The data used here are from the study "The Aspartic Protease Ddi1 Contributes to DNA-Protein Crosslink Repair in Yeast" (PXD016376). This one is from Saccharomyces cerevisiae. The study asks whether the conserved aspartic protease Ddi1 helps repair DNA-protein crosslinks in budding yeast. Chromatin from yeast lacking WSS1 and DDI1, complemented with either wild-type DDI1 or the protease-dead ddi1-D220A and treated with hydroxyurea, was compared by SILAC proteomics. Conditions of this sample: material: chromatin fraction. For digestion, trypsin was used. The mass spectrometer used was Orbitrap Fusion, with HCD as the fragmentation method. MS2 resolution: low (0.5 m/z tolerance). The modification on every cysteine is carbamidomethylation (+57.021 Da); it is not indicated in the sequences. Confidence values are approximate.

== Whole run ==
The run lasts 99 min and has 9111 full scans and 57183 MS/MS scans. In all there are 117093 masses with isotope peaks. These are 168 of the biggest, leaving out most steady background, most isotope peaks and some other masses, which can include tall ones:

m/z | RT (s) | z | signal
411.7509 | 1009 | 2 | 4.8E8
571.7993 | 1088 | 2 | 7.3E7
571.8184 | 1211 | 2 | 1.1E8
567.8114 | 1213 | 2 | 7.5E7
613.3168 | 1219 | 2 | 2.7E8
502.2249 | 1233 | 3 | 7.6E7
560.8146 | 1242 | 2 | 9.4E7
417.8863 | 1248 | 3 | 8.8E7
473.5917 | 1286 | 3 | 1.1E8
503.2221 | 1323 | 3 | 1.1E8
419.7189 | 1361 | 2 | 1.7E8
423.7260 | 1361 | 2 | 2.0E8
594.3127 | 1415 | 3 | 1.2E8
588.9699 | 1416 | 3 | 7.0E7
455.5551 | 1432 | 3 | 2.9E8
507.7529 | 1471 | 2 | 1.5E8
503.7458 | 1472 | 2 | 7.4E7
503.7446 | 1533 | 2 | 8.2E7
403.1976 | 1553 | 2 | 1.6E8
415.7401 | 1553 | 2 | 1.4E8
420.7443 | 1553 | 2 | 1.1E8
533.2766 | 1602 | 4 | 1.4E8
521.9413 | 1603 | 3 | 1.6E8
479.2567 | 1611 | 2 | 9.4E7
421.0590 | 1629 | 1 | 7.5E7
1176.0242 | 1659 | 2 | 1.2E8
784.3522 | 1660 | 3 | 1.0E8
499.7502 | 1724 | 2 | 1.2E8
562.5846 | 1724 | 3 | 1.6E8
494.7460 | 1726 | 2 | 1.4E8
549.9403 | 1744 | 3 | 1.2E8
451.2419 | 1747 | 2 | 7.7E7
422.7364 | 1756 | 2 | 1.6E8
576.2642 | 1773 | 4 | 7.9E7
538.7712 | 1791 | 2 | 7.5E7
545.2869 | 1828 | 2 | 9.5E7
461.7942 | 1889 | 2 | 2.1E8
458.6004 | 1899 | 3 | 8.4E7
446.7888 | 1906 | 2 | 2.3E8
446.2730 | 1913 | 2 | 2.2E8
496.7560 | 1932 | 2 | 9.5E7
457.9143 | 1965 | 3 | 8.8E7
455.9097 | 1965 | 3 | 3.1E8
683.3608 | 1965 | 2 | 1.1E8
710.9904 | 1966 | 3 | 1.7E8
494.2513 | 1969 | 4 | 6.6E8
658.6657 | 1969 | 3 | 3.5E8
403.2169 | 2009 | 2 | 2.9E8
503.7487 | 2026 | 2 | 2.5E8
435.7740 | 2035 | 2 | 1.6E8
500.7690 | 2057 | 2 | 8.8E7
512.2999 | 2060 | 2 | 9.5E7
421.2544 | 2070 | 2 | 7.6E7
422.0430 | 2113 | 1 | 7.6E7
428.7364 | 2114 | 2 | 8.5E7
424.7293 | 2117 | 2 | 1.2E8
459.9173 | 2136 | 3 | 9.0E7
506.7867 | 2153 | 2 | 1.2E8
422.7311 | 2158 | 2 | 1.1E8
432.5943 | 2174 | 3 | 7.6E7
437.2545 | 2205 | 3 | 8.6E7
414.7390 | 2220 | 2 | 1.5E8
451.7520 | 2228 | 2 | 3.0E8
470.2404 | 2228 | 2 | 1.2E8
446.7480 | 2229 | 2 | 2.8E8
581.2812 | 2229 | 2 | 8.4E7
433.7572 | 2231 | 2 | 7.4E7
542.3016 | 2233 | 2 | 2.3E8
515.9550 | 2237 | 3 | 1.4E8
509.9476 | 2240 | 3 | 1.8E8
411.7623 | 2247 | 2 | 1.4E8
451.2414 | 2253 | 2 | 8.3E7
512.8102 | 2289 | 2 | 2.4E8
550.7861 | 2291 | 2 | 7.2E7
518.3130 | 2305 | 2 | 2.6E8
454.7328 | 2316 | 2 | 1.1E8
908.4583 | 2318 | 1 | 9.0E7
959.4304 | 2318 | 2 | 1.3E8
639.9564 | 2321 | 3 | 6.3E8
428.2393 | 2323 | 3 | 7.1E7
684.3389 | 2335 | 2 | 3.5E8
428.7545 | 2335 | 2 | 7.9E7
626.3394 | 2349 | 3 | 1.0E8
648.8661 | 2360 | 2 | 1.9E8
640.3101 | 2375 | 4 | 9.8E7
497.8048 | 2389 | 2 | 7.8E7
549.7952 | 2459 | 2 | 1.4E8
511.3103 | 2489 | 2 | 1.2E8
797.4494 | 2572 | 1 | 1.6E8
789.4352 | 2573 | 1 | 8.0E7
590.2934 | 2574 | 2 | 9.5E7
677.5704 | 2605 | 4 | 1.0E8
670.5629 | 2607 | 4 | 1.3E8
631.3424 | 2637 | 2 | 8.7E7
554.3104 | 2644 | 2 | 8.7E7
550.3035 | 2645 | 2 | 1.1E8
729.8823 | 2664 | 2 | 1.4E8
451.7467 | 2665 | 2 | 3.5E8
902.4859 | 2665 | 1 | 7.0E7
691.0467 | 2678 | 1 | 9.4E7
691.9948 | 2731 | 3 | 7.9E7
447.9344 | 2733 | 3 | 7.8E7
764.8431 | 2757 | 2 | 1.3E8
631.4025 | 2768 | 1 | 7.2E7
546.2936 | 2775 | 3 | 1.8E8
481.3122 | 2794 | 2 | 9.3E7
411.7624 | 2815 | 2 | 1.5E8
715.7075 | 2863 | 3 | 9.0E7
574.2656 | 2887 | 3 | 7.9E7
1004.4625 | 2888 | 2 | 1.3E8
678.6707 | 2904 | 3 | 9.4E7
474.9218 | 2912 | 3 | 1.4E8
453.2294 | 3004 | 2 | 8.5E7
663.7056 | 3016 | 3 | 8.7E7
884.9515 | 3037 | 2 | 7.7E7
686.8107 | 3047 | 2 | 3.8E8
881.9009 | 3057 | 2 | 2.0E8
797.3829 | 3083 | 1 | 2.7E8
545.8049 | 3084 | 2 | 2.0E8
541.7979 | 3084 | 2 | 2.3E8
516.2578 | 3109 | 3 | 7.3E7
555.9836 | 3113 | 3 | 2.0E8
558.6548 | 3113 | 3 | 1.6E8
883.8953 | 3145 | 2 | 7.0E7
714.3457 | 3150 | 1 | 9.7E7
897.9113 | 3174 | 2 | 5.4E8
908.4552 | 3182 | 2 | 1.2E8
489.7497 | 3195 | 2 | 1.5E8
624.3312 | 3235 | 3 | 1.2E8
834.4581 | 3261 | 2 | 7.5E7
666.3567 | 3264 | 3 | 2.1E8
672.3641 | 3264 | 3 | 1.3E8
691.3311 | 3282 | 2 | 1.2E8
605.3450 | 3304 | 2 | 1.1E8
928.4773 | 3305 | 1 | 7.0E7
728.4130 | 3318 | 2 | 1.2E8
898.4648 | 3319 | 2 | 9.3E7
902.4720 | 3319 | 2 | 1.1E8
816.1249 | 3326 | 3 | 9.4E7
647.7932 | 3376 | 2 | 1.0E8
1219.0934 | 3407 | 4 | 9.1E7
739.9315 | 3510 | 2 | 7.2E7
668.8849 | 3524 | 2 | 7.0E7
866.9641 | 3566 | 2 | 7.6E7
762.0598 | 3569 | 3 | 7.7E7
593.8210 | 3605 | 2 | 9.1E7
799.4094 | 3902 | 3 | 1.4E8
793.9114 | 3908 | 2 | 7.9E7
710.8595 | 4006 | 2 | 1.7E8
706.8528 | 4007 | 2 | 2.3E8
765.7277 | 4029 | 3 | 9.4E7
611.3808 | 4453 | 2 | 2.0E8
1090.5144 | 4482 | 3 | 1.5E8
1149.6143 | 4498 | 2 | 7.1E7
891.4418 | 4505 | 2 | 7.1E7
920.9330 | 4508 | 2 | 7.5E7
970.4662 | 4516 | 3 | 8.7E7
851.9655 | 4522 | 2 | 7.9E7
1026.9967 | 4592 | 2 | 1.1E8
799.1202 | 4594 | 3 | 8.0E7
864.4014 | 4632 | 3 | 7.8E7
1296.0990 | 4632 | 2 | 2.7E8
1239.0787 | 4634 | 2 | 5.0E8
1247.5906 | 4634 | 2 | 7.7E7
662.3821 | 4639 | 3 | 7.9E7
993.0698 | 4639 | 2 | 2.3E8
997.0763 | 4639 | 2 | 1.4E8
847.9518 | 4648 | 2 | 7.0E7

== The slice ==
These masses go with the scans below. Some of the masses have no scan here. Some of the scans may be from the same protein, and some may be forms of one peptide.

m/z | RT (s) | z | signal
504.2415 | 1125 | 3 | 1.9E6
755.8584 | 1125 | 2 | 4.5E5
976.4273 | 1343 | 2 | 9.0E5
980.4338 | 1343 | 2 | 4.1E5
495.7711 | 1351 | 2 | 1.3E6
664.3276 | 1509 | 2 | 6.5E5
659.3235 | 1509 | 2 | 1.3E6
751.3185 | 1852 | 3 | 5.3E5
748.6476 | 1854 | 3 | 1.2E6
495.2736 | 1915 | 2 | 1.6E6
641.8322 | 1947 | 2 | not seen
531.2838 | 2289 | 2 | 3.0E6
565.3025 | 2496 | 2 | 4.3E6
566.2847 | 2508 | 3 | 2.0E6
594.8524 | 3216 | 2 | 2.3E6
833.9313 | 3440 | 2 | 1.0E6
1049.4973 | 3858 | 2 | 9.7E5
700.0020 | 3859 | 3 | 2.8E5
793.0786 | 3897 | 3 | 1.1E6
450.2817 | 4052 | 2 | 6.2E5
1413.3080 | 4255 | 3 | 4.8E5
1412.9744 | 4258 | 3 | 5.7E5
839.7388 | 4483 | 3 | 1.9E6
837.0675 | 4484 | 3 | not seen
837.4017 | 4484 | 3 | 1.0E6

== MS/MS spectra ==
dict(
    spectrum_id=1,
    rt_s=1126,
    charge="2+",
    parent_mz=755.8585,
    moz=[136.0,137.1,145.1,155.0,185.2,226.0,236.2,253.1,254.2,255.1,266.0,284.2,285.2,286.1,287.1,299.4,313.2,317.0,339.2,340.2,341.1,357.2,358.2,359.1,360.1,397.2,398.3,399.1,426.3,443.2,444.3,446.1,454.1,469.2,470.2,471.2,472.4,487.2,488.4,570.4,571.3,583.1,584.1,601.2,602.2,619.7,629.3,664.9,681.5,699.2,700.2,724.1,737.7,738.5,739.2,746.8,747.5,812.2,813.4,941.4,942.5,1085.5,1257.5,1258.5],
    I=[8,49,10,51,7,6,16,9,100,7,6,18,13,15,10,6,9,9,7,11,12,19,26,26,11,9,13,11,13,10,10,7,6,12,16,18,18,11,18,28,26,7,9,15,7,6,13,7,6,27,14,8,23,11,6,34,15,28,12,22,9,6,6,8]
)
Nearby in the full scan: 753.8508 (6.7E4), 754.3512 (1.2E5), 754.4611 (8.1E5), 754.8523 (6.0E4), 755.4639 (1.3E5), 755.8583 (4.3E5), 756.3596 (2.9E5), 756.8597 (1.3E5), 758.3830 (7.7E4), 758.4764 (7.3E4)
Assignments: 137.1 (y1-H2O+), 145.1 (b2+), 155.0 (y1+), 236.2 (y2-H2O+), 254.2 (y2+), 426.3 (y4+), 469.2 (b5+), 471.2 (b9++), 570.4 (y6+), 584.1 (b6+), 629.3 (b13++), 699.2 (y7+ or b7+), 746.8 (p-H2O++), 812.2 (b8+ or y8+), 941.4 (b9+), 942.5 (b9+ isotope), 1085.5 (b11+), 1257.5 (b13+)
Ranked matches:
1. GSSAR(+10.01)DDIEGSGDVK(+8.01) | confident
Source protein: 2-oxoglutarate dehydrogenase, mitochondrial (KGD1, P20967)

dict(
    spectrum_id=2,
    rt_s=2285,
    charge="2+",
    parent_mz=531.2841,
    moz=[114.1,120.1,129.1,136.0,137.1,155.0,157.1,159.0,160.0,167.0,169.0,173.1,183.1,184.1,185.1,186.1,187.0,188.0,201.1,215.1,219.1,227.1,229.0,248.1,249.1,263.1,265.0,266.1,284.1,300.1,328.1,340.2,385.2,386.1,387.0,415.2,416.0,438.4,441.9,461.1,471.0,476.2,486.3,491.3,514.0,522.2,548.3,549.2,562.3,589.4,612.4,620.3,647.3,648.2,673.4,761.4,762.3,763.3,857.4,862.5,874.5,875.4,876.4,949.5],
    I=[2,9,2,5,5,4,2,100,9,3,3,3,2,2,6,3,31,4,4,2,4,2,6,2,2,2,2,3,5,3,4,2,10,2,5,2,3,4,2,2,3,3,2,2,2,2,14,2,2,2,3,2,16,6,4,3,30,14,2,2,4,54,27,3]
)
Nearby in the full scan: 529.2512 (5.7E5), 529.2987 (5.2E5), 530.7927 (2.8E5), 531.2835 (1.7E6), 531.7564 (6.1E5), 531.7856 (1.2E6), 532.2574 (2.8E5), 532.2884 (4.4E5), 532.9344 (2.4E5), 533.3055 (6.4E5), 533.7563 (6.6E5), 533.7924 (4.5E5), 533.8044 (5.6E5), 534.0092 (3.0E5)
Assignments: 136.0 (Imm-Y), 137.1 (y1-H2O+), 155.0 (y1+), 159.0 (a2+), 169.0 (b2-H2O+), 187.0 (b2+), 266.1 (y2-H2O+), 284.1 (y2+), 300.1 (b3+), 385.2 (y3+), 386.1 (y3+ isotope), 415.2 (b4+), 548.3 (y4+), 549.2 (y4+ isotope), 647.3 (y5+), 648.2 (y5+ isotope), 762.3 (y6+), 763.3 (y6+ isotope), 857.4 (y7-H2O+), 875.4 (y7+), 876.4 (y7+ isotope)
Ranked matches:
1. SVIDVYTEK(+8.01) | confident
Source protein: 2-oxoglutarate dehydrogenase, mitochondrial (KGD1, P20967)

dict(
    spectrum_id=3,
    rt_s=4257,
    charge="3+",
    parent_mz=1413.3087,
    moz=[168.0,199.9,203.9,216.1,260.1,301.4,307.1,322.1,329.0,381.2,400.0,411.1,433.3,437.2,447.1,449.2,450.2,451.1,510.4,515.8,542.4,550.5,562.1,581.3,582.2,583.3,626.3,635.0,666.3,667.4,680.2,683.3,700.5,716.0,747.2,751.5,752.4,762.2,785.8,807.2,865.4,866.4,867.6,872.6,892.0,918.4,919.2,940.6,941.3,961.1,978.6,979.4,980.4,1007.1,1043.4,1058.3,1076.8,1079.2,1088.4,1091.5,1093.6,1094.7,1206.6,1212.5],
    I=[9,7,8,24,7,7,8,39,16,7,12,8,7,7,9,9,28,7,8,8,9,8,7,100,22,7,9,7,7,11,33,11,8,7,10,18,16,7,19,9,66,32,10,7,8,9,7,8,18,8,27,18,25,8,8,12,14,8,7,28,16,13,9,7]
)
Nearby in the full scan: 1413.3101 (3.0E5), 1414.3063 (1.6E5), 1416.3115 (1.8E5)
Assignments: 216.1 (b2+), 322.1 (y2+), 329.0 (b3+), 450.2 (y3+), 451.1 (y3+ isotope), 581.3 (y4+), 582.2 (y4+ isotope), 667.4 (y11++), 680.2 (y5+), 751.5 (y6+), 865.4 (y7+), 866.4 (y7+ isotope), 978.6 (y8+), 980.4 (b9+), 1076.8 (y20++), 1091.5 (y9+), 1093.6 (b10+), 1094.7 (b10+ isotope)
Ranked matches:
1. SQISTNYDAIENAATNDSTSNSASNSGSDQNLINAVMQFR with an M+2 precursor | fairly confident
Source protein: Chromatin-remodeling ATPase INO80 (INO80, P53115)

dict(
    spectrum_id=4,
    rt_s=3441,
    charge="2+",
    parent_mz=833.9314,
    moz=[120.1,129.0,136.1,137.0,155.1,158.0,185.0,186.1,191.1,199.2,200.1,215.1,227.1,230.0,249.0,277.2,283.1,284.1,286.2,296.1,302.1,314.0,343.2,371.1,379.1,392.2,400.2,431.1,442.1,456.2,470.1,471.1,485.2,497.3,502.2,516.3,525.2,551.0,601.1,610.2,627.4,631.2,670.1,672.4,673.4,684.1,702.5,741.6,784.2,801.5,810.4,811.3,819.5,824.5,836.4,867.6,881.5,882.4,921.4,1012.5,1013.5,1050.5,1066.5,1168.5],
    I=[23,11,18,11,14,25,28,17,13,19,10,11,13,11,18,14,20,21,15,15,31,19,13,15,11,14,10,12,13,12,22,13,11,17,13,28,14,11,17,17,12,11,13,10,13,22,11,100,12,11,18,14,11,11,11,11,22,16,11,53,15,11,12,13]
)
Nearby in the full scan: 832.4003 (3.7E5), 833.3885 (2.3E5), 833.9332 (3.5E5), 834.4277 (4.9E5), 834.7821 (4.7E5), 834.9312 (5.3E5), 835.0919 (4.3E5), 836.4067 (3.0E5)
Assignments: 155.1 (y1+), 158.0 (a2+), 186.1 (b2+), 283.1 (b3+), 284.1 (y2+), 497.3 (y4+), 627.4 (a7+), 741.6 (y14++), 810.4 (y7+), 881.5 (y8+), 1012.5 (y9+), 1013.5 (y9+ isotope), 1168.5 (y11+)
Ranked matches:
1. NAPSEGVMASLLNVEK(+8.01) | confident
Source protein: Chromatin-remodeling ATPase INO80 (INO80, P53115)

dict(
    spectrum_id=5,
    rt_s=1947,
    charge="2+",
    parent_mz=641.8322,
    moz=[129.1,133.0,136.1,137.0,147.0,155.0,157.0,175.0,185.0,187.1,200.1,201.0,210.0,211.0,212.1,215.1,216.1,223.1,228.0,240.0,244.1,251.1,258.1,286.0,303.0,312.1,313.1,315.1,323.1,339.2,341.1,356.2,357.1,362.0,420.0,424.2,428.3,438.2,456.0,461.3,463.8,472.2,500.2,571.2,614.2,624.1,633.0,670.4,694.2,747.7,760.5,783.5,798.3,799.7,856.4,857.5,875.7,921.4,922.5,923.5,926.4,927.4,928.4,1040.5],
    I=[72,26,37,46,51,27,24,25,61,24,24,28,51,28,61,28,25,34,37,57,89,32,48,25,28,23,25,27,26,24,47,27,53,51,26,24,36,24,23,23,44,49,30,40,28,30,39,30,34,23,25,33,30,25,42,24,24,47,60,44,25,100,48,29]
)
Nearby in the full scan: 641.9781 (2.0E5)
Assignments: 137.0 (y1-H2O+), 155.0 (y1+), 212.1 (y2+), 240.0 (b2-H2O+), 258.1 (b2+), 323.1 (y3-H2O+), 339.2 (b3-H2O+), 341.1 (y3+), 357.1 (b3+), 463.8 (y8++), 472.2 (y4+), 571.2 (y5+), 633.0 (p-H2O++), 670.4 (y6+), 798.3 (y7+), 926.4 (y8+)
Ranked matches:
1. EQVQQVVMEGK(+8.01) | confident
Source protein: Chromatin-remodeling ATPase INO80 (INO80, P53115)

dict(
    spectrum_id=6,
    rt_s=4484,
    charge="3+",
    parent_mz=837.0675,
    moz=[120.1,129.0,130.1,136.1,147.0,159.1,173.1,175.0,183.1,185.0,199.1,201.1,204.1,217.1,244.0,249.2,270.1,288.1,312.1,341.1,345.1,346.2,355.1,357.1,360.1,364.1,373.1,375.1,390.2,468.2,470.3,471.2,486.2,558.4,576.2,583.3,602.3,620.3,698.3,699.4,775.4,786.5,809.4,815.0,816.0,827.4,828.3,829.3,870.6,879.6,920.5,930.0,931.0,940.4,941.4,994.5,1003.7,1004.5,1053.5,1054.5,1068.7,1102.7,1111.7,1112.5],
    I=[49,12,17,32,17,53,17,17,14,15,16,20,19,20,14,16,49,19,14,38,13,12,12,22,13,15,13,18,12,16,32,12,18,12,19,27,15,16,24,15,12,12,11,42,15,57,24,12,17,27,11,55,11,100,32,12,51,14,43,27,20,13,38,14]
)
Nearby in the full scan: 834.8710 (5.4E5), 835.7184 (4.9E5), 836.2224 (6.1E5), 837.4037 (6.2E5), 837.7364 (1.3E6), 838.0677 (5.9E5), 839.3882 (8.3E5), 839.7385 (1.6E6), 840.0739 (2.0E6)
Assignments: 120.1 (Imm-F), 129.0 (y1-H2O+), 130.1 (y1-NH3+), 147.0 (y1+), 159.1 (Imm-W), 175.0 (b2+), 204.1 (y2+), 270.1 (b3-H2O+), 288.1 (b3+), 341.1 (y3+), 357.1 (b4-H2O+), 375.1 (b4+), 470.3 (y4+), 471.2 (y4+ isotope), 486.2 (b5-H2O+), 583.3 (y5+), 620.3 (y10++ or y16+++), 698.3 (y6+), 699.4 (y6+ isotope), 786.5 (y13++), 815.0 (y14++), 827.4 (y7+), 828.3 (y7+ isotope), 879.6 (y15++), 930.0 (y16++), 940.4 (y8+), 941.4 (y8+ isotope), 1003.7 (y17++), 1053.5 (y9+), 1054.5 (y9+ isotope), 1111.7 (y19++)
Ranked matches:
1. SSLSEFTEGGFQWIIEDIEHGK | confident
Source protein: 2-oxoglutarate dehydrogenase, mitochondrial (KGD1, P20967)

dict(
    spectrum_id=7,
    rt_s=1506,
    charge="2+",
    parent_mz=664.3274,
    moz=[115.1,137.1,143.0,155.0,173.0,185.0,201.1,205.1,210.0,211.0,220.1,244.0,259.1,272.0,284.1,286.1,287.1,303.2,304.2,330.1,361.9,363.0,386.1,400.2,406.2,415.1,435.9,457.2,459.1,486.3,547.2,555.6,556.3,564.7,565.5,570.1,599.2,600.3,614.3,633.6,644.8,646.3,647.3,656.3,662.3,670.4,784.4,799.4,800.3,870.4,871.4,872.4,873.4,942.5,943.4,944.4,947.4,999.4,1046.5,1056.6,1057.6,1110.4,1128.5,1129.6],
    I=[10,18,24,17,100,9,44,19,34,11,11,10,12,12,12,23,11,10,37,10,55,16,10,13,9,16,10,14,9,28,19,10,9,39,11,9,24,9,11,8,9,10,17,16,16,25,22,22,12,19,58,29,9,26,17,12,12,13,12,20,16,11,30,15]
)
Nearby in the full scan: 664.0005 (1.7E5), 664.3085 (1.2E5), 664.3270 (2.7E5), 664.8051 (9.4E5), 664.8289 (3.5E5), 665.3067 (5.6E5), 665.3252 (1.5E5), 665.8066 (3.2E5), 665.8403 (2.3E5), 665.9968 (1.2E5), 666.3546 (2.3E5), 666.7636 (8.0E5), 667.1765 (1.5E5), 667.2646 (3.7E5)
Assignments: 115.1 (a2+), 143.0 (b2+), 185.0 (y1+), 244.0 (a3+), 272.0 (b3+), 286.1 (y2+), 386.1 (b4+), 415.1 (y3+), 457.2 (b5+), 486.3 (y4+), 599.2 (y5+), 600.3 (y5+ isotope), 670.4 (y6+), 784.4 (y7+), 871.4 (y8+), 872.4 (y8+ isotope), 942.5 (y9+), 943.4 (y9+ isotope), 1056.6 (y10+), 1057.6 (y10+ isotope)
Ranked matches:
1. AAENASNALAETR(+10.01) | confident
Source protein: Chromatin-remodeling ATPase INO80 (INO80, P53115)

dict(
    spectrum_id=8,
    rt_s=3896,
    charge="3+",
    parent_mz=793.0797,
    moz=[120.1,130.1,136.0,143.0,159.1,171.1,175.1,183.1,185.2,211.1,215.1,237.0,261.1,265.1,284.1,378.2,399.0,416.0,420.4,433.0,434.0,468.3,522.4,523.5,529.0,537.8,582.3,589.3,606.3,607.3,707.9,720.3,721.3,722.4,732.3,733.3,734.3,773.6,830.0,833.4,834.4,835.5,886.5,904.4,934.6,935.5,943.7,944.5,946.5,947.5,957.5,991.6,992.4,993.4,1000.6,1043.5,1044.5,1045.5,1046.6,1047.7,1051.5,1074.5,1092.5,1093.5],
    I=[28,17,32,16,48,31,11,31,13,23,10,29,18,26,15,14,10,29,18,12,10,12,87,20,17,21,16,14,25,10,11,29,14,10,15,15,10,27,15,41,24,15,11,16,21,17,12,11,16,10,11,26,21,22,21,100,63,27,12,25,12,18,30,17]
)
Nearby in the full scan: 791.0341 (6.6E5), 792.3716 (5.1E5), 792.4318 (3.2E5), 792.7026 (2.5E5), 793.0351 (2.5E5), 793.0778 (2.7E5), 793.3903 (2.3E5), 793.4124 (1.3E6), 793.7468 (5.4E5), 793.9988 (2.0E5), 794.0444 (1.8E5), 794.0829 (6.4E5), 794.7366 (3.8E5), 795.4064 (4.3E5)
Assignments: 130.1 (y1-NH3+), 136.0 (Imm-Y), 159.1 (Imm-W), 171.1 (b2+), 284.1 (b3+), 522.4 (y8++), 537.8 (b10-H2O++), 606.3 (y4+), 607.3 (y4+ isotope), 720.3 (y5+), 721.3 (y5+ isotope), 833.4 (y6+), 834.4 (y6+ isotope), 886.5 (b16++ or b8-H2O+), 904.4 (b8+), 946.5 (y7+), 947.5 (y7+ isotope), 991.6 (b9+), 992.4 (b9+ isotope), 1043.5 (y8+), 1044.5 (y8+ isotope), 1047.7 (y17++), 1074.5 (b10-H2O+), 1092.5 (b10+), 1093.5 (b10+ isotope)
Ranked matches:
1. VALYGRDESTLEPLLNWCLK | confident
Source protein: U3 small nucleolar RNA-associated protein 15 (UTP15, Q04305)

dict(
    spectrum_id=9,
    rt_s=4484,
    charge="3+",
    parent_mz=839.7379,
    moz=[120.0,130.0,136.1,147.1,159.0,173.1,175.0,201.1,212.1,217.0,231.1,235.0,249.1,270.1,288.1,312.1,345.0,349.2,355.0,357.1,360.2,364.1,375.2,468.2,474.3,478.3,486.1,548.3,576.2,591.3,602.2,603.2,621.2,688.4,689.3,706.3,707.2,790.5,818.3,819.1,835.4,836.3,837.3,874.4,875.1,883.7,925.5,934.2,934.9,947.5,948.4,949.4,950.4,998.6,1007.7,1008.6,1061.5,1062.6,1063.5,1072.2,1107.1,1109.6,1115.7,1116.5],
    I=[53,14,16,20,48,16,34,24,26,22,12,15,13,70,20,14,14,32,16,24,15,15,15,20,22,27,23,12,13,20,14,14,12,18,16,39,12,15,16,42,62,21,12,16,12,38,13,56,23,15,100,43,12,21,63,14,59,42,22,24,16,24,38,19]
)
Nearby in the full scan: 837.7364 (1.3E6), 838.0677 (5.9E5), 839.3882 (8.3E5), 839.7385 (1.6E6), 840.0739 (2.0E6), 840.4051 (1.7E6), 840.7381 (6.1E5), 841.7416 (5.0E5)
Relative to scan 6, this peptide measures about 8.01 Da heavier. The peaks in common include scan 6's b2+, b3+ and b4+. Shifted by that mass: scan 6's y2+ to 212.1, y3+ to 349.2, y4+ to 478.3, y5+ to 591.3, y6+ to 706.3.
Assignments: 120.0 (Imm-F), 147.1 (a2+), 159.0 (Imm-W), 175.0 (b2+), 212.1 (y2+), 288.1 (b3+), 349.2 (y3+), 357.1 (b4-H2O+), 375.2 (b4+), 478.3 (y4+), 591.3 (y5+), 688.4 (y11++ or y6-H2O+), 706.3 (y6+), 707.2 (y6+ isotope), 790.5 (y13++), 819.1 (y14++), 835.4 (y7+), 836.3 (y7+ isotope), 883.7 (y15++), 934.2 (y16++), 948.4 (y8+), 949.4 (y8+ isotope), 998.6 (y17-H2O++), 1007.7 (y17++), 1061.5 (y9+), 1062.6 (y9+ isotope), 1072.2 (y18++), 1115.7 (y19++)
Ranked matches:
1. SSLSEFTEGGFQWIIEDIEHGK(+8.01) | confident
Source protein: 2-oxoglutarate dehydrogenase, mitochondrial (KGD1, P20967)

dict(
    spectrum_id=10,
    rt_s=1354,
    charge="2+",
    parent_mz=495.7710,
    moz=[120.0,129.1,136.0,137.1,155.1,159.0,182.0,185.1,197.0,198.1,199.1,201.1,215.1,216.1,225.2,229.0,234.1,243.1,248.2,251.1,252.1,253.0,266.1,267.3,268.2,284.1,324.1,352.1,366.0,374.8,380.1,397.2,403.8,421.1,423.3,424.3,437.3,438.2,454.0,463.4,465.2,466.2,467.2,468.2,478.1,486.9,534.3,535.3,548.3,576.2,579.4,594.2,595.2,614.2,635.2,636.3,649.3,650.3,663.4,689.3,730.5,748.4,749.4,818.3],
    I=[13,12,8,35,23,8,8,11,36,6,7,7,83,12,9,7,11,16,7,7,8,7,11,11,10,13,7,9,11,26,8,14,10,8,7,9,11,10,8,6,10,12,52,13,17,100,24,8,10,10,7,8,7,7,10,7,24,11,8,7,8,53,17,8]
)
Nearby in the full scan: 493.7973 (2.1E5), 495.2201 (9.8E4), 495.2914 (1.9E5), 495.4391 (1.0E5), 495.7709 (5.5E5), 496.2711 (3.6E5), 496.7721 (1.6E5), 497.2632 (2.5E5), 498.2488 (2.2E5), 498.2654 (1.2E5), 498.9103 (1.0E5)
Assignments: 137.1 (y1-H2O+), 155.1 (y1+), 215.1 (a2+), 243.1 (b2+), 266.1 (y2-H2O+), 284.1 (y2+), 324.1 (b3-H2O+), 374.8 (y6++), 380.1 (y3-NH3+), 397.2 (y3+), 486.9 (p-H2O++), 534.3 (y4+), 535.3 (y4+ isotope), 576.2 (b5-H2O+), 594.2 (b5+), 649.3 (y5+), 650.3 (y5+ isotope), 689.3 (b6-H2O+), 748.4 (y6+), 749.4 (y6+ isotope), 818.3 (b7-H2O+)
Ranked matches:
1. EIVDHLEK(+8.01) | confident
Source protein: 2-oxoglutarate dehydrogenase, mitochondrial (KGD1, P20967)

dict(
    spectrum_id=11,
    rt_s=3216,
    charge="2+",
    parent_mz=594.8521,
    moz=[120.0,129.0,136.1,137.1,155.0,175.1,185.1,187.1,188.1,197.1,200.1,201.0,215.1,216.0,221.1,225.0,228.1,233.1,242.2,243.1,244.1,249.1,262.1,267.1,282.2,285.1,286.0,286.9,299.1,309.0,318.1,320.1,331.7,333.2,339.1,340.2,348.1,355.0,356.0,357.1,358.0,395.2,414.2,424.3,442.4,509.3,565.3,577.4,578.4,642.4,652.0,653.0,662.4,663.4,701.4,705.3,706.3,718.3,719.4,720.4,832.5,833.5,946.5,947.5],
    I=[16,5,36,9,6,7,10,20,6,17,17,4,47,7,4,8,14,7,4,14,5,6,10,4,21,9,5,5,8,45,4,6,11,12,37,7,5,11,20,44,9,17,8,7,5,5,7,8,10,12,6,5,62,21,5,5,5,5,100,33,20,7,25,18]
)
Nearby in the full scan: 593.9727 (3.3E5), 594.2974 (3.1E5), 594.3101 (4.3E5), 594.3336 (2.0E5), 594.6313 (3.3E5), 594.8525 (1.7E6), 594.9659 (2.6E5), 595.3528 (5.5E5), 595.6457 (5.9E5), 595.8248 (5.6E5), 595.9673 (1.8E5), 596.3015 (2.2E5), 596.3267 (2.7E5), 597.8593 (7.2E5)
Assignments: 185.1 (y1+), 215.1 (a2+), 225.0 (b2-H2O+), 243.1 (b2+), 282.2 (y2+), 331.7 (y6++), 339.1 (b3-H2O+), 357.1 (b3+), 358.0 (b3+ isotope), 395.2 (y3+), 442.4 (a4+), 509.3 (b5-H2O+), 565.3 (y5+), 662.4 (y6+), 663.4 (y6+ isotope), 701.4 (y7-H2O+), 719.4 (y7+), 720.4 (y7+ isotope), 832.5 (y8+), 833.5 (y8+ isotope), 946.5 (y9+), 947.5 (y9+ isotope)
Ranked matches:
1. EINLGPGILPR(+10.01) | confident
Source protein: 2-oxoglutarate dehydrogenase, mitochondrial (KGD1, P20967)

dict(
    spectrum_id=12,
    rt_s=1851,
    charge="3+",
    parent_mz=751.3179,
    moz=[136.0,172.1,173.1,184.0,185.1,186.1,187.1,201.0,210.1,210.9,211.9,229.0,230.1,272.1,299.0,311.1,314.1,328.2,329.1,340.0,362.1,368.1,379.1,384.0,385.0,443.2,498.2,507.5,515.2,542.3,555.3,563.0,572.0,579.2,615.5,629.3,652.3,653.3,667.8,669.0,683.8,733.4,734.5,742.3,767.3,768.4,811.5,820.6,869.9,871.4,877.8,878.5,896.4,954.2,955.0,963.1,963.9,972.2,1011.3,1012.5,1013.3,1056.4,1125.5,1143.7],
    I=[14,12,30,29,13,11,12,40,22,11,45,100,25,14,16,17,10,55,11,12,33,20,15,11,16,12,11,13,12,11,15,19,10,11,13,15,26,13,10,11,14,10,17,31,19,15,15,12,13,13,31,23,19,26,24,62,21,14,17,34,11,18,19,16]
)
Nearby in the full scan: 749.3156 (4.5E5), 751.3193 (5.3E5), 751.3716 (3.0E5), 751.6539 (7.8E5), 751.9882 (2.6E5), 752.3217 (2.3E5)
Assignments: 201.0 (a2+), 229.0 (b2+), 311.1 (b3-NH3+), 328.2 (b3+), 379.1 (y3+), 652.3 (y6+), 767.3 (y7+), 820.6 (y15++ or b16-H2O++), 871.4 (a9+), 877.8 (y16++), 896.4 (y8+), 963.1 (y18++), 1011.3 (y9+), 1012.5 (y19++ or b10+), 1125.5 (y10+)
Ranked matches:
1. NNVGLDGNDLDNDEDGSESHK(+8.01) | confident
Source protein: Chromatin-remodeling ATPase INO80 (INO80, P53115)

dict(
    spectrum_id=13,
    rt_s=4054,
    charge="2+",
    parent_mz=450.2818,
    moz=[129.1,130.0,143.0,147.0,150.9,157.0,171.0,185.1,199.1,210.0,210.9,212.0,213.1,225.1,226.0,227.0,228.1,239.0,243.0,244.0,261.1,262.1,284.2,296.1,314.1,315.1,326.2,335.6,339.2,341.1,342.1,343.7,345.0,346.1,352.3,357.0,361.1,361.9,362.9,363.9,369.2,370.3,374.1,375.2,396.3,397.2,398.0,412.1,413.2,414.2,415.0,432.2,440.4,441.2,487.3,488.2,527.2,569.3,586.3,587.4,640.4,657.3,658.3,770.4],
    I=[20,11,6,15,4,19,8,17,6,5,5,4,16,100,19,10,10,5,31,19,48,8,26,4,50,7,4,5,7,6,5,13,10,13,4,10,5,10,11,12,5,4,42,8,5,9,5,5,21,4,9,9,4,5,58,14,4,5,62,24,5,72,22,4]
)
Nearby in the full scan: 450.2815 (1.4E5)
Assignments: 129.1 (y1-H2O+), 147.0 (y1+), 225.1 (b2-H2O+), 243.0 (b2+), 261.1 (y2+), 296.1 (b3-H2O+), 314.1 (b3+), 374.1 (y3+), 375.2 (y3+ isotope), 413.2 (b4+), 414.2 (b4+ isotope), 441.2 (p-H2O++), 487.3 (y4+), 488.2 (y4+ isotope), 569.3 (y5-NH3+), 586.3 (y5+), 587.4 (y5+ isotope), 640.4 (y6-NH3+), 657.3 (y6+), 658.3 (y6+ isotope), 770.4 (y7+)
Ranked matches:
1. (+42.01)-SLAVLLNK | confident
Source protein: Chromatin-remodeling ATPase INO80 (INO80, P53115)

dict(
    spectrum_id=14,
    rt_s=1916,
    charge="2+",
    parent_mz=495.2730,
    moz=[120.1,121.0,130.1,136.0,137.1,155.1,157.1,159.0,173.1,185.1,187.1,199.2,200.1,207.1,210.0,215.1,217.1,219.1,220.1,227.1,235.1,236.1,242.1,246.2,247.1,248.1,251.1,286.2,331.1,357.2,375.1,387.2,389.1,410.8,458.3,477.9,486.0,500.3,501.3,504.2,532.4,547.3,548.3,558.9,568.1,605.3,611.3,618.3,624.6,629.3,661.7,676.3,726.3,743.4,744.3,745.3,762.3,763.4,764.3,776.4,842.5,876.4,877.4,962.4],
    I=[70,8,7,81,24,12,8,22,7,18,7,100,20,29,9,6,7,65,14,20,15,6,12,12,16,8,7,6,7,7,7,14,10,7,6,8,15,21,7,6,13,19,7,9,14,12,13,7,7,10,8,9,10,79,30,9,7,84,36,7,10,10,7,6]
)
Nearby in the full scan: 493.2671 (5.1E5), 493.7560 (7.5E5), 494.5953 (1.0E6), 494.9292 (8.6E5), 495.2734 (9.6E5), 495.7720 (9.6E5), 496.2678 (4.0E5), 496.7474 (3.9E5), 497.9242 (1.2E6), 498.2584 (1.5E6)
Assignments: 120.1 (Imm-F), 155.1 (y1+), 199.2 (a2+), 227.1 (b2+), 242.1 (y2+), 286.2 (a3+), 389.1 (y3+), 500.3 (b5+), 501.3 (b5+ isotope), 547.3 (y5+), 548.3 (y5+ isotope), 676.3 (y6+), 763.4 (y7+), 764.3 (y7+ isotope), 876.4 (y8+), 877.4 (y8+ isotope)
Ranked matches:
1. LISEGTFSK(+8.01) | confident
Source protein: 2-oxoglutarate dehydrogenase, mitochondrial (KGD1, P20967)

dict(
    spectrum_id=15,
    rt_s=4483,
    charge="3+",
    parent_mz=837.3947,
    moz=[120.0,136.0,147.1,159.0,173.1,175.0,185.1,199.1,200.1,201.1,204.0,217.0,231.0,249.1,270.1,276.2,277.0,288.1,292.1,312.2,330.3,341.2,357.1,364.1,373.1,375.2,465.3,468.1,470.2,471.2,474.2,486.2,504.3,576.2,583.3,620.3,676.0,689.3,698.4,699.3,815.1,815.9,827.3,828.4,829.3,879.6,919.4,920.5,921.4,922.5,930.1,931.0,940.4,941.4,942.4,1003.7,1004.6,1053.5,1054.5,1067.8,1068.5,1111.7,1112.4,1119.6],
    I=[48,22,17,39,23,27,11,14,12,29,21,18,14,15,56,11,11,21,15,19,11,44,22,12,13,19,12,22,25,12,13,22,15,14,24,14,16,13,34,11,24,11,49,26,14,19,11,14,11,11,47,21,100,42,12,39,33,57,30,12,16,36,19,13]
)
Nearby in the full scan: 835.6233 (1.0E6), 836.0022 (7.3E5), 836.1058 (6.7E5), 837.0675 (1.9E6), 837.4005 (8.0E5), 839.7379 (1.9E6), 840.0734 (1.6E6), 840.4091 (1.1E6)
Against scan 6, this peptide measures about 0.98 Da heavier. Shared peaks include scan 6's y3+, y4+, y5+, y6+, y7+, y8+, y9+ and y17++.
Assignments: 120.0 (Imm-F), 147.1 (y1+), 159.0 (Imm-W), 175.0 (b2+), 204.0 (y2+), 270.1 (b3-H2O+), 288.1 (b3+), 292.1 (y5++), 341.2 (y3+), 357.1 (b4-H2O+), 375.2 (b4+), 470.2 (y4+), 486.2 (b5-H2O+), 504.3 (b5+), 583.3 (y5+), 698.4 (y6+), 699.3 (y6+ isotope), 827.3 (y7+), 828.4 (y7+ isotope), 940.4 (y8+), 941.4 (y8+ isotope), 1003.7 (y17++), 1053.5 (y9+), 1054.5 (y9+ isotope), 1068.5 (y18++)
Ranked matches:
1. SSLSEFTEGGFQ(+0.98)WIIEDIEHGK | leaning
2. SSLSEFTEGGFQWIIEDIEHGK with an M+1 precursor | doubtful
Deamidation and a 13C precursor both add about 1 Da.
Source protein: 2-oxoglutarate dehydrogenase, mitochondrial (KGD1, P20967)

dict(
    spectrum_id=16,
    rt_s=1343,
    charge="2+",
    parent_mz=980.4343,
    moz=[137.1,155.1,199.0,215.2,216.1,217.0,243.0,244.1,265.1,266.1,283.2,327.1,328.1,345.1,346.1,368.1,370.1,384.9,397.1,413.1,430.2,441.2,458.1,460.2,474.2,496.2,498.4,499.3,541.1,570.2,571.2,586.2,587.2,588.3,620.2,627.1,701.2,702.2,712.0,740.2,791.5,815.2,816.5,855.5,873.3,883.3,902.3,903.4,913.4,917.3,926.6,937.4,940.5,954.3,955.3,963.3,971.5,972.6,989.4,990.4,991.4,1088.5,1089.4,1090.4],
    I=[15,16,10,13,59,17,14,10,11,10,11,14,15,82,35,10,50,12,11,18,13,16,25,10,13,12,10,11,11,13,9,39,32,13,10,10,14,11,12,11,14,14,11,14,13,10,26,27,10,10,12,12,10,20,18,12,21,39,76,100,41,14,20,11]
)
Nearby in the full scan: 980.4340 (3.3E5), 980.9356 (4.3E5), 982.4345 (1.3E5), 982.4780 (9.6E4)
Assignments: 137.1 (y1-H2O+), 155.1 (y1+), 199.0 (b2-NH3+), 216.1 (b2+), 265.1 (y2-H2O+), 283.2 (y2+), 327.1 (b3-H2O+), 328.1 (b3-NH3+), 345.1 (b3+), 370.1 (y3+), 430.2 (a4+), 441.2 (b4-NH3+), 458.1 (b4+), 499.3 (y4+), 570.2 (b5-NH3+), 586.2 (y5+), 701.2 (y6+), 815.2 (y7+), 902.3 (y8+), 954.3 (b9-NH3+), 989.4 (y9+), 1088.5 (y10+)
Ranked matches:
1. TNELEGNNVSSNDSESQK(+8.01) | confident
Source protein: Chromatin-remodeling ATPase INO80 (INO80, P53115)

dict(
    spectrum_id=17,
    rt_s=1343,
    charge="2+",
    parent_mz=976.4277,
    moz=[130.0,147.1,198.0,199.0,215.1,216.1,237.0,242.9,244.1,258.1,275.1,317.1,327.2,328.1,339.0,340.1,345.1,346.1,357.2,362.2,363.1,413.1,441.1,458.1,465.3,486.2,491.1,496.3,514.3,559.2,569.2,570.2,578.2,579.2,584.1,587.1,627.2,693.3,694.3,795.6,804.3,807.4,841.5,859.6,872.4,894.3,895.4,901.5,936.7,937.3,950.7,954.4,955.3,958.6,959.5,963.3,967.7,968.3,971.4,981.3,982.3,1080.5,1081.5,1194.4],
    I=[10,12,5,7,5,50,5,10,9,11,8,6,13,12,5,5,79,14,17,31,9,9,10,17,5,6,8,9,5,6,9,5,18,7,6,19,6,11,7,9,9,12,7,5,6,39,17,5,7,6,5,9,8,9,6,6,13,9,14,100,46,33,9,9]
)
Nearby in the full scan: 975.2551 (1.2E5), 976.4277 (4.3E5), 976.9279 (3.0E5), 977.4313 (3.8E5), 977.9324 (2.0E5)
Compared with scan 16, this peptide measures about 8.01 Da lighter. The peaks in common include that scan's b2+, b3+ and b4+. Moved by the same mass: scan 16's y1+ to 147.1, y2+ to 275.1, y3+ to 362.2, y5+ to 578.2, y6+ to 693.3.
Assignments: 130.0 (y1-NH3+), 147.1 (y1+), 198.0 (b2-H2O+), 199.0 (b2-NH3+), 216.1 (b2+), 258.1 (y2-NH3+), 275.1 (y2+), 317.1 (a3+), 327.2 (b3-H2O+), 345.1 (b3+), 362.2 (y3+), 363.1 (y3+ isotope), 441.1 (b4-NH3+), 458.1 (b4+), 491.1 (y4+ or y9++), 559.2 (a5+), 569.2 (b5-H2O+), 578.2 (y5+), 579.2 (y5+ isotope), 587.1 (b5+), 627.2 (b6-NH3+), 693.3 (y6+), 804.3 (y15++), 807.4 (y7+), 872.4 (b8+), 894.3 (y8+), 895.4 (y8+ isotope), 954.4 (b9-NH3+), 963.3 (y9-H2O+), 967.7 (p-H2O++), 968.3 (p-NH3++), 971.4 (b9+), 981.3 (y9+), 982.3 (y9+ isotope), 1080.5 (y10+), 1081.5 (y10+ isotope), 1194.4 (y11+)
Ranked matches:
1. TNELEGNNVSSNDSESQK | confident
Source protein: Chromatin-remodeling ATPase INO80 (INO80, P53115)

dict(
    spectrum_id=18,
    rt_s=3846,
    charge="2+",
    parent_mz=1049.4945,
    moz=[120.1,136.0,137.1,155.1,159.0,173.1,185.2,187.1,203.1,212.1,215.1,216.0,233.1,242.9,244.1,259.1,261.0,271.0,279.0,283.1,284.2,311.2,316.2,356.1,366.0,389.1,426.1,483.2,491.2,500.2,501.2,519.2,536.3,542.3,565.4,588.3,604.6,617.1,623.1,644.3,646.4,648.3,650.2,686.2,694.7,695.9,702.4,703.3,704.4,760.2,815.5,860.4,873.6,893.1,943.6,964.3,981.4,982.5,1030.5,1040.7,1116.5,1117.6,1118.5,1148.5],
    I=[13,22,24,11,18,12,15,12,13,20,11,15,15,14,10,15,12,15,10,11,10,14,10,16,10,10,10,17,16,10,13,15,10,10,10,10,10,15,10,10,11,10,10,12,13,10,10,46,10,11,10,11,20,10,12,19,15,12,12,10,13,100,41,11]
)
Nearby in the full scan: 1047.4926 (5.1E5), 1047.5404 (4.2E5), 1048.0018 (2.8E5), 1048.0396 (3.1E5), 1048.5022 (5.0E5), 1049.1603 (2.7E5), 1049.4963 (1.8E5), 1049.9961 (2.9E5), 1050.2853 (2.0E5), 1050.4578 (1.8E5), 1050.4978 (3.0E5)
Assignments: 120.1 (Imm-F), 136.0 (Imm-Y), 137.1 (y1-H2O+), 155.1 (y1+), 212.1 (y2+), 259.1 (b4+), 311.2 (y3+), 356.1 (b5-NH3+), 426.1 (y4+), 483.2 (y5+), 519.2 (b6-NH3+), 536.3 (b6+), 646.4 (y6+), 650.2 (b7-NH3+), 703.3 (y7+), 704.4 (y7+ isotope), 873.6 (y9+), 964.3 (b10-NH3+), 981.4 (b10+), 1040.7 (p-H2O++), 1117.6 (y11+), 1118.5 (y11+ isotope)
Ranked matches:
1. GGGSNYMSNLPFGLGYGDVGK(+8.01) | confident
Source protein: DNA-directed RNA polymerase III subunit RPC7 (RPC31, P17890)

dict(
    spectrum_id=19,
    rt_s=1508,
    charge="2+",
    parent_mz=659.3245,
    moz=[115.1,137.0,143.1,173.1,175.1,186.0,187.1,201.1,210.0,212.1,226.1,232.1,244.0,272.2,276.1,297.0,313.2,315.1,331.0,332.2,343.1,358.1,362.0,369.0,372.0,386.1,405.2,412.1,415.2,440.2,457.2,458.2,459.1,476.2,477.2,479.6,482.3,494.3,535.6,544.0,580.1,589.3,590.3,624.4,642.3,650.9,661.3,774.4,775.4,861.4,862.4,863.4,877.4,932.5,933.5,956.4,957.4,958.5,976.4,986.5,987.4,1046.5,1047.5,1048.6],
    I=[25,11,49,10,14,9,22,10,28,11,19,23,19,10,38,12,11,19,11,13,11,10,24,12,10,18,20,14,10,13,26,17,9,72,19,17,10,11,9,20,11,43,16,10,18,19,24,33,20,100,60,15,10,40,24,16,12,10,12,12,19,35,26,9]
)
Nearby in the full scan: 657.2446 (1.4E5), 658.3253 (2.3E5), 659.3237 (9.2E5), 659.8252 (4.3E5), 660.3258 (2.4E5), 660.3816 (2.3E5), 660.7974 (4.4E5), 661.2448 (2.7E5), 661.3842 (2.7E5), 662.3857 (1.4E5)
Against scan 7, the neutral mass is about 10.01 Da lighter. The peaks in common include scan 7's b2+, b3+, b4+ and b5+. Shifted by that mass: scan 7's y1+ to 175.1, y2+ to 276.1, y3+ to 405.2, y4+ to 476.2, y5+ to 589.3.
Assignments: 115.1 (a2+), 143.1 (b2+), 175.1 (y1+), 272.2 (b3+), 276.1 (y2+), 358.1 (a4+), 369.0 (b4-NH3+), 386.1 (b4+), 405.2 (y3+), 440.2 (b5-NH3+), 457.2 (b5+), 476.2 (y4+), 477.2 (y4+ isotope), 589.3 (y5+), 590.3 (y5+ isotope), 774.4 (y7+), 775.4 (y7+ isotope), 861.4 (y8+), 862.4 (y8+ isotope), 932.5 (y9+), 933.5 (y9+ isotope), 1046.5 (y10+), 1047.5 (y10+ isotope)
Ranked matches:
1. AAENASNALAETR | confident
Source protein: Chromatin-remodeling ATPase INO80 (INO80, P53115)

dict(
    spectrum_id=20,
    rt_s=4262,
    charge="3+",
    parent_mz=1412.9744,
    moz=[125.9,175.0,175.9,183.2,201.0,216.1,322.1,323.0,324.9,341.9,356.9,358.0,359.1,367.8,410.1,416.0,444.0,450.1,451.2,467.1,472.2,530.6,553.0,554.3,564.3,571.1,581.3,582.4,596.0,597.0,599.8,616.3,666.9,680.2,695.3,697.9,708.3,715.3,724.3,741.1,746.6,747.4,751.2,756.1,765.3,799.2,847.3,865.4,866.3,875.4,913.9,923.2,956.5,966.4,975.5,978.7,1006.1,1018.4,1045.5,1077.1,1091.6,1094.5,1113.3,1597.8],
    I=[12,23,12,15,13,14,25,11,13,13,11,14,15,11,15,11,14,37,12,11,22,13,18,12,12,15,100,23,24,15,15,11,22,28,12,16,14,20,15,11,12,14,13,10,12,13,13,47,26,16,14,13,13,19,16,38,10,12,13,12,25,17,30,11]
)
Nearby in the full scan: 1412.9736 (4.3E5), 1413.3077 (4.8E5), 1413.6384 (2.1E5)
Assignments: 175.0 (y1+), 216.1 (b2+), 322.1 (y2+), 416.0 (b4+), 450.1 (y3+), 451.2 (y3+ isotope), 581.3 (y4+), 582.4 (y4+ isotope), 680.2 (y5+), 751.2 (y6+), 847.3 (y7-H2O+ or b16++), 865.4 (y7+), 866.3 (y7+ isotope), 978.7 (y8+), 1077.1 (y20++), 1091.6 (y9+)
Ranked matches:
1. SQISTNYDAIENAATNDSTSNSASNSGSDQNLINAVMQFR with an M+1 precursor | leaning
2. SQISTN(+0.98)YDAIENAATNDSTSNSASNSGSDQNLINAVMQFR | doubtful
Deamidation and a 13C precursor both add about 1 Da.
Source protein: Chromatin-remodeling ATPase INO80 (INO80, P53115)

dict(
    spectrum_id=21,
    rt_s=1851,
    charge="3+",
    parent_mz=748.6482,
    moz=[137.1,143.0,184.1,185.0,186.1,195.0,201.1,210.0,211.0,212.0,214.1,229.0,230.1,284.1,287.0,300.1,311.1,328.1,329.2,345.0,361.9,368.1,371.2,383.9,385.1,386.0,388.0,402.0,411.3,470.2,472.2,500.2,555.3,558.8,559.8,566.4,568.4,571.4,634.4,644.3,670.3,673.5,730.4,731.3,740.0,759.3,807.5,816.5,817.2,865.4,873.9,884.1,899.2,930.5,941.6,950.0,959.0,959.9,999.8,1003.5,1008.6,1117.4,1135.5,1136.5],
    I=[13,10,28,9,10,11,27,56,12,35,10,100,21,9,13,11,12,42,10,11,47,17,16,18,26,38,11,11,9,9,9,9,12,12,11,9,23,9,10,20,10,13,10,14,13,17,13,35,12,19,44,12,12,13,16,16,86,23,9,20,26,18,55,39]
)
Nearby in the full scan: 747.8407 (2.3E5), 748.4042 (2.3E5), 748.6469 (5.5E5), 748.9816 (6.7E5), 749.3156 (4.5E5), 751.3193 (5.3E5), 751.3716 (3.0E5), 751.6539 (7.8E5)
Compared with scan 12, this peptide measures about 8.01 Da lighter. The peaks in common include that scan's b2+ and b3+. Shifted by that mass: that scan's y3+ to 371.2, y6+ to 644.3, y7+ to 759.3, y9+ to 1003.5, y10+ to 1117.4.
Assignments: 186.1 (y3++), 201.1 (a2+), 212.0 (b2-NH3+), 229.0 (b2+), 284.1 (y2+), 300.1 (a3+), 311.1 (b3-NH3+), 328.1 (b3+), 368.1 (b4-NH3+), 371.2 (y3+), 385.1 (b4+), 500.2 (y4+), 555.3 (b11-H2O++), 644.3 (y6+), 670.3 (b7+), 673.5 (y12++), 731.3 (y13++), 759.3 (y7+), 816.5 (y15++), 873.9 (y16++), 930.5 (y17++), 950.0 (y18-H2O++), 959.0 (y18++), 1003.5 (y9+), 1008.6 (y19++), 1117.4 (y10+)
Ranked matches:
1. NNVGLDGNDLDNDEDGSESHK | confident
Source protein: Chromatin-remodeling ATPase INO80 (INO80, P53115)

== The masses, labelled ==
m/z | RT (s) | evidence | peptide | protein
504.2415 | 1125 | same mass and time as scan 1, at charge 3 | GSSAR(+10.01)DDIEGSGDVK(+8.01) | KGD1
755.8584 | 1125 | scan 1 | GSSAR(+10.01)DDIEGSGDVK(+8.01) | KGD1
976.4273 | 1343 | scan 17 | TNELEGNNVSSNDSESQK | INO80
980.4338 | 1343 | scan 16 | TNELEGNNVSSNDSESQK(+8.01) | INO80
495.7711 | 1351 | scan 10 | EIVDHLEK(+8.01) | KGD1
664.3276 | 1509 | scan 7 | AAENASNALAETR(+10.01) | INO80
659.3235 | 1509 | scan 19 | AAENASNALAETR | INO80
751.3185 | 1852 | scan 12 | NNVGLDGNDLDNDEDGSESHK(+8.01) | INO80
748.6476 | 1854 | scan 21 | NNVGLDGNDLDNDEDGSESHK | INO80
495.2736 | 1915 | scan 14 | LISEGTFSK(+8.01) | KGD1
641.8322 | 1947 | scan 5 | EQVQQVVMEGK(+8.01) | INO80
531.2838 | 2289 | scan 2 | SVIDVYTEK(+8.01) | KGD1
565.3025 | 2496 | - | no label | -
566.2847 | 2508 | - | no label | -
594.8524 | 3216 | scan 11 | EINLGPGILPR(+10.01) | KGD1
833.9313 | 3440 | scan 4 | NAPSEGVMASLLNVEK(+8.01) | INO80
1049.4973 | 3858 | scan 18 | GGGSNYMSNLPFGLGYGDVGK(+8.01) | RPC31
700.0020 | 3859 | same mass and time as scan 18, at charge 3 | GGGSNYMSNLPFGLGYGDVGK(+8.01) | RPC31
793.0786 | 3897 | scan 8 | VALYGRDESTLEPLLNWCLK | UTP15
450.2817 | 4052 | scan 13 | (+42.01)-SLAVLLNK | INO80
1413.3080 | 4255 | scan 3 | SQISTNYDAIENAATNDSTSNSASNSGSDQNLINAVMQFR with an M+2 precursor | INO80
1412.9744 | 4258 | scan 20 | SQISTNYDAIENAATNDSTSNSASNSGSDQNLINAVMQFR with an M+1 precursor (uncertain) | INO80
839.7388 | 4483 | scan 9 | SSLSEFTEGGFQWIIEDIEHGK(+8.01) | KGD1
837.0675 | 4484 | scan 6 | SSLSEFTEGGFQWIIEDIEHGK | KGD1
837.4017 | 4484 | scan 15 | SSLSEFTEGGFQ(+0.98)WIIEDIEHGK (uncertain) | KGD1

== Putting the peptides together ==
- Scans 1, 2, 6, 9, 10, 11, 14 and 15: 6 peptides of 2-oxoglutarate dehydrogenase, mitochondrial (KGD1, P20967). These scans cover residues 176-186, 199-206, 329-343, 530-547 and 861-882 of its 1014 residues.
- Scans 3, 4, 5, 7, 12, 13, 16, 17, 19, 20 and 21: 7 peptides of Chromatin-remodeling ATPase INO80 (INO80, P53115). These scans cover residues 2-9, 404-424, 601-618, 649-661, 969-1008, 1180-1195 and 1440-1450 of its 1489 residues.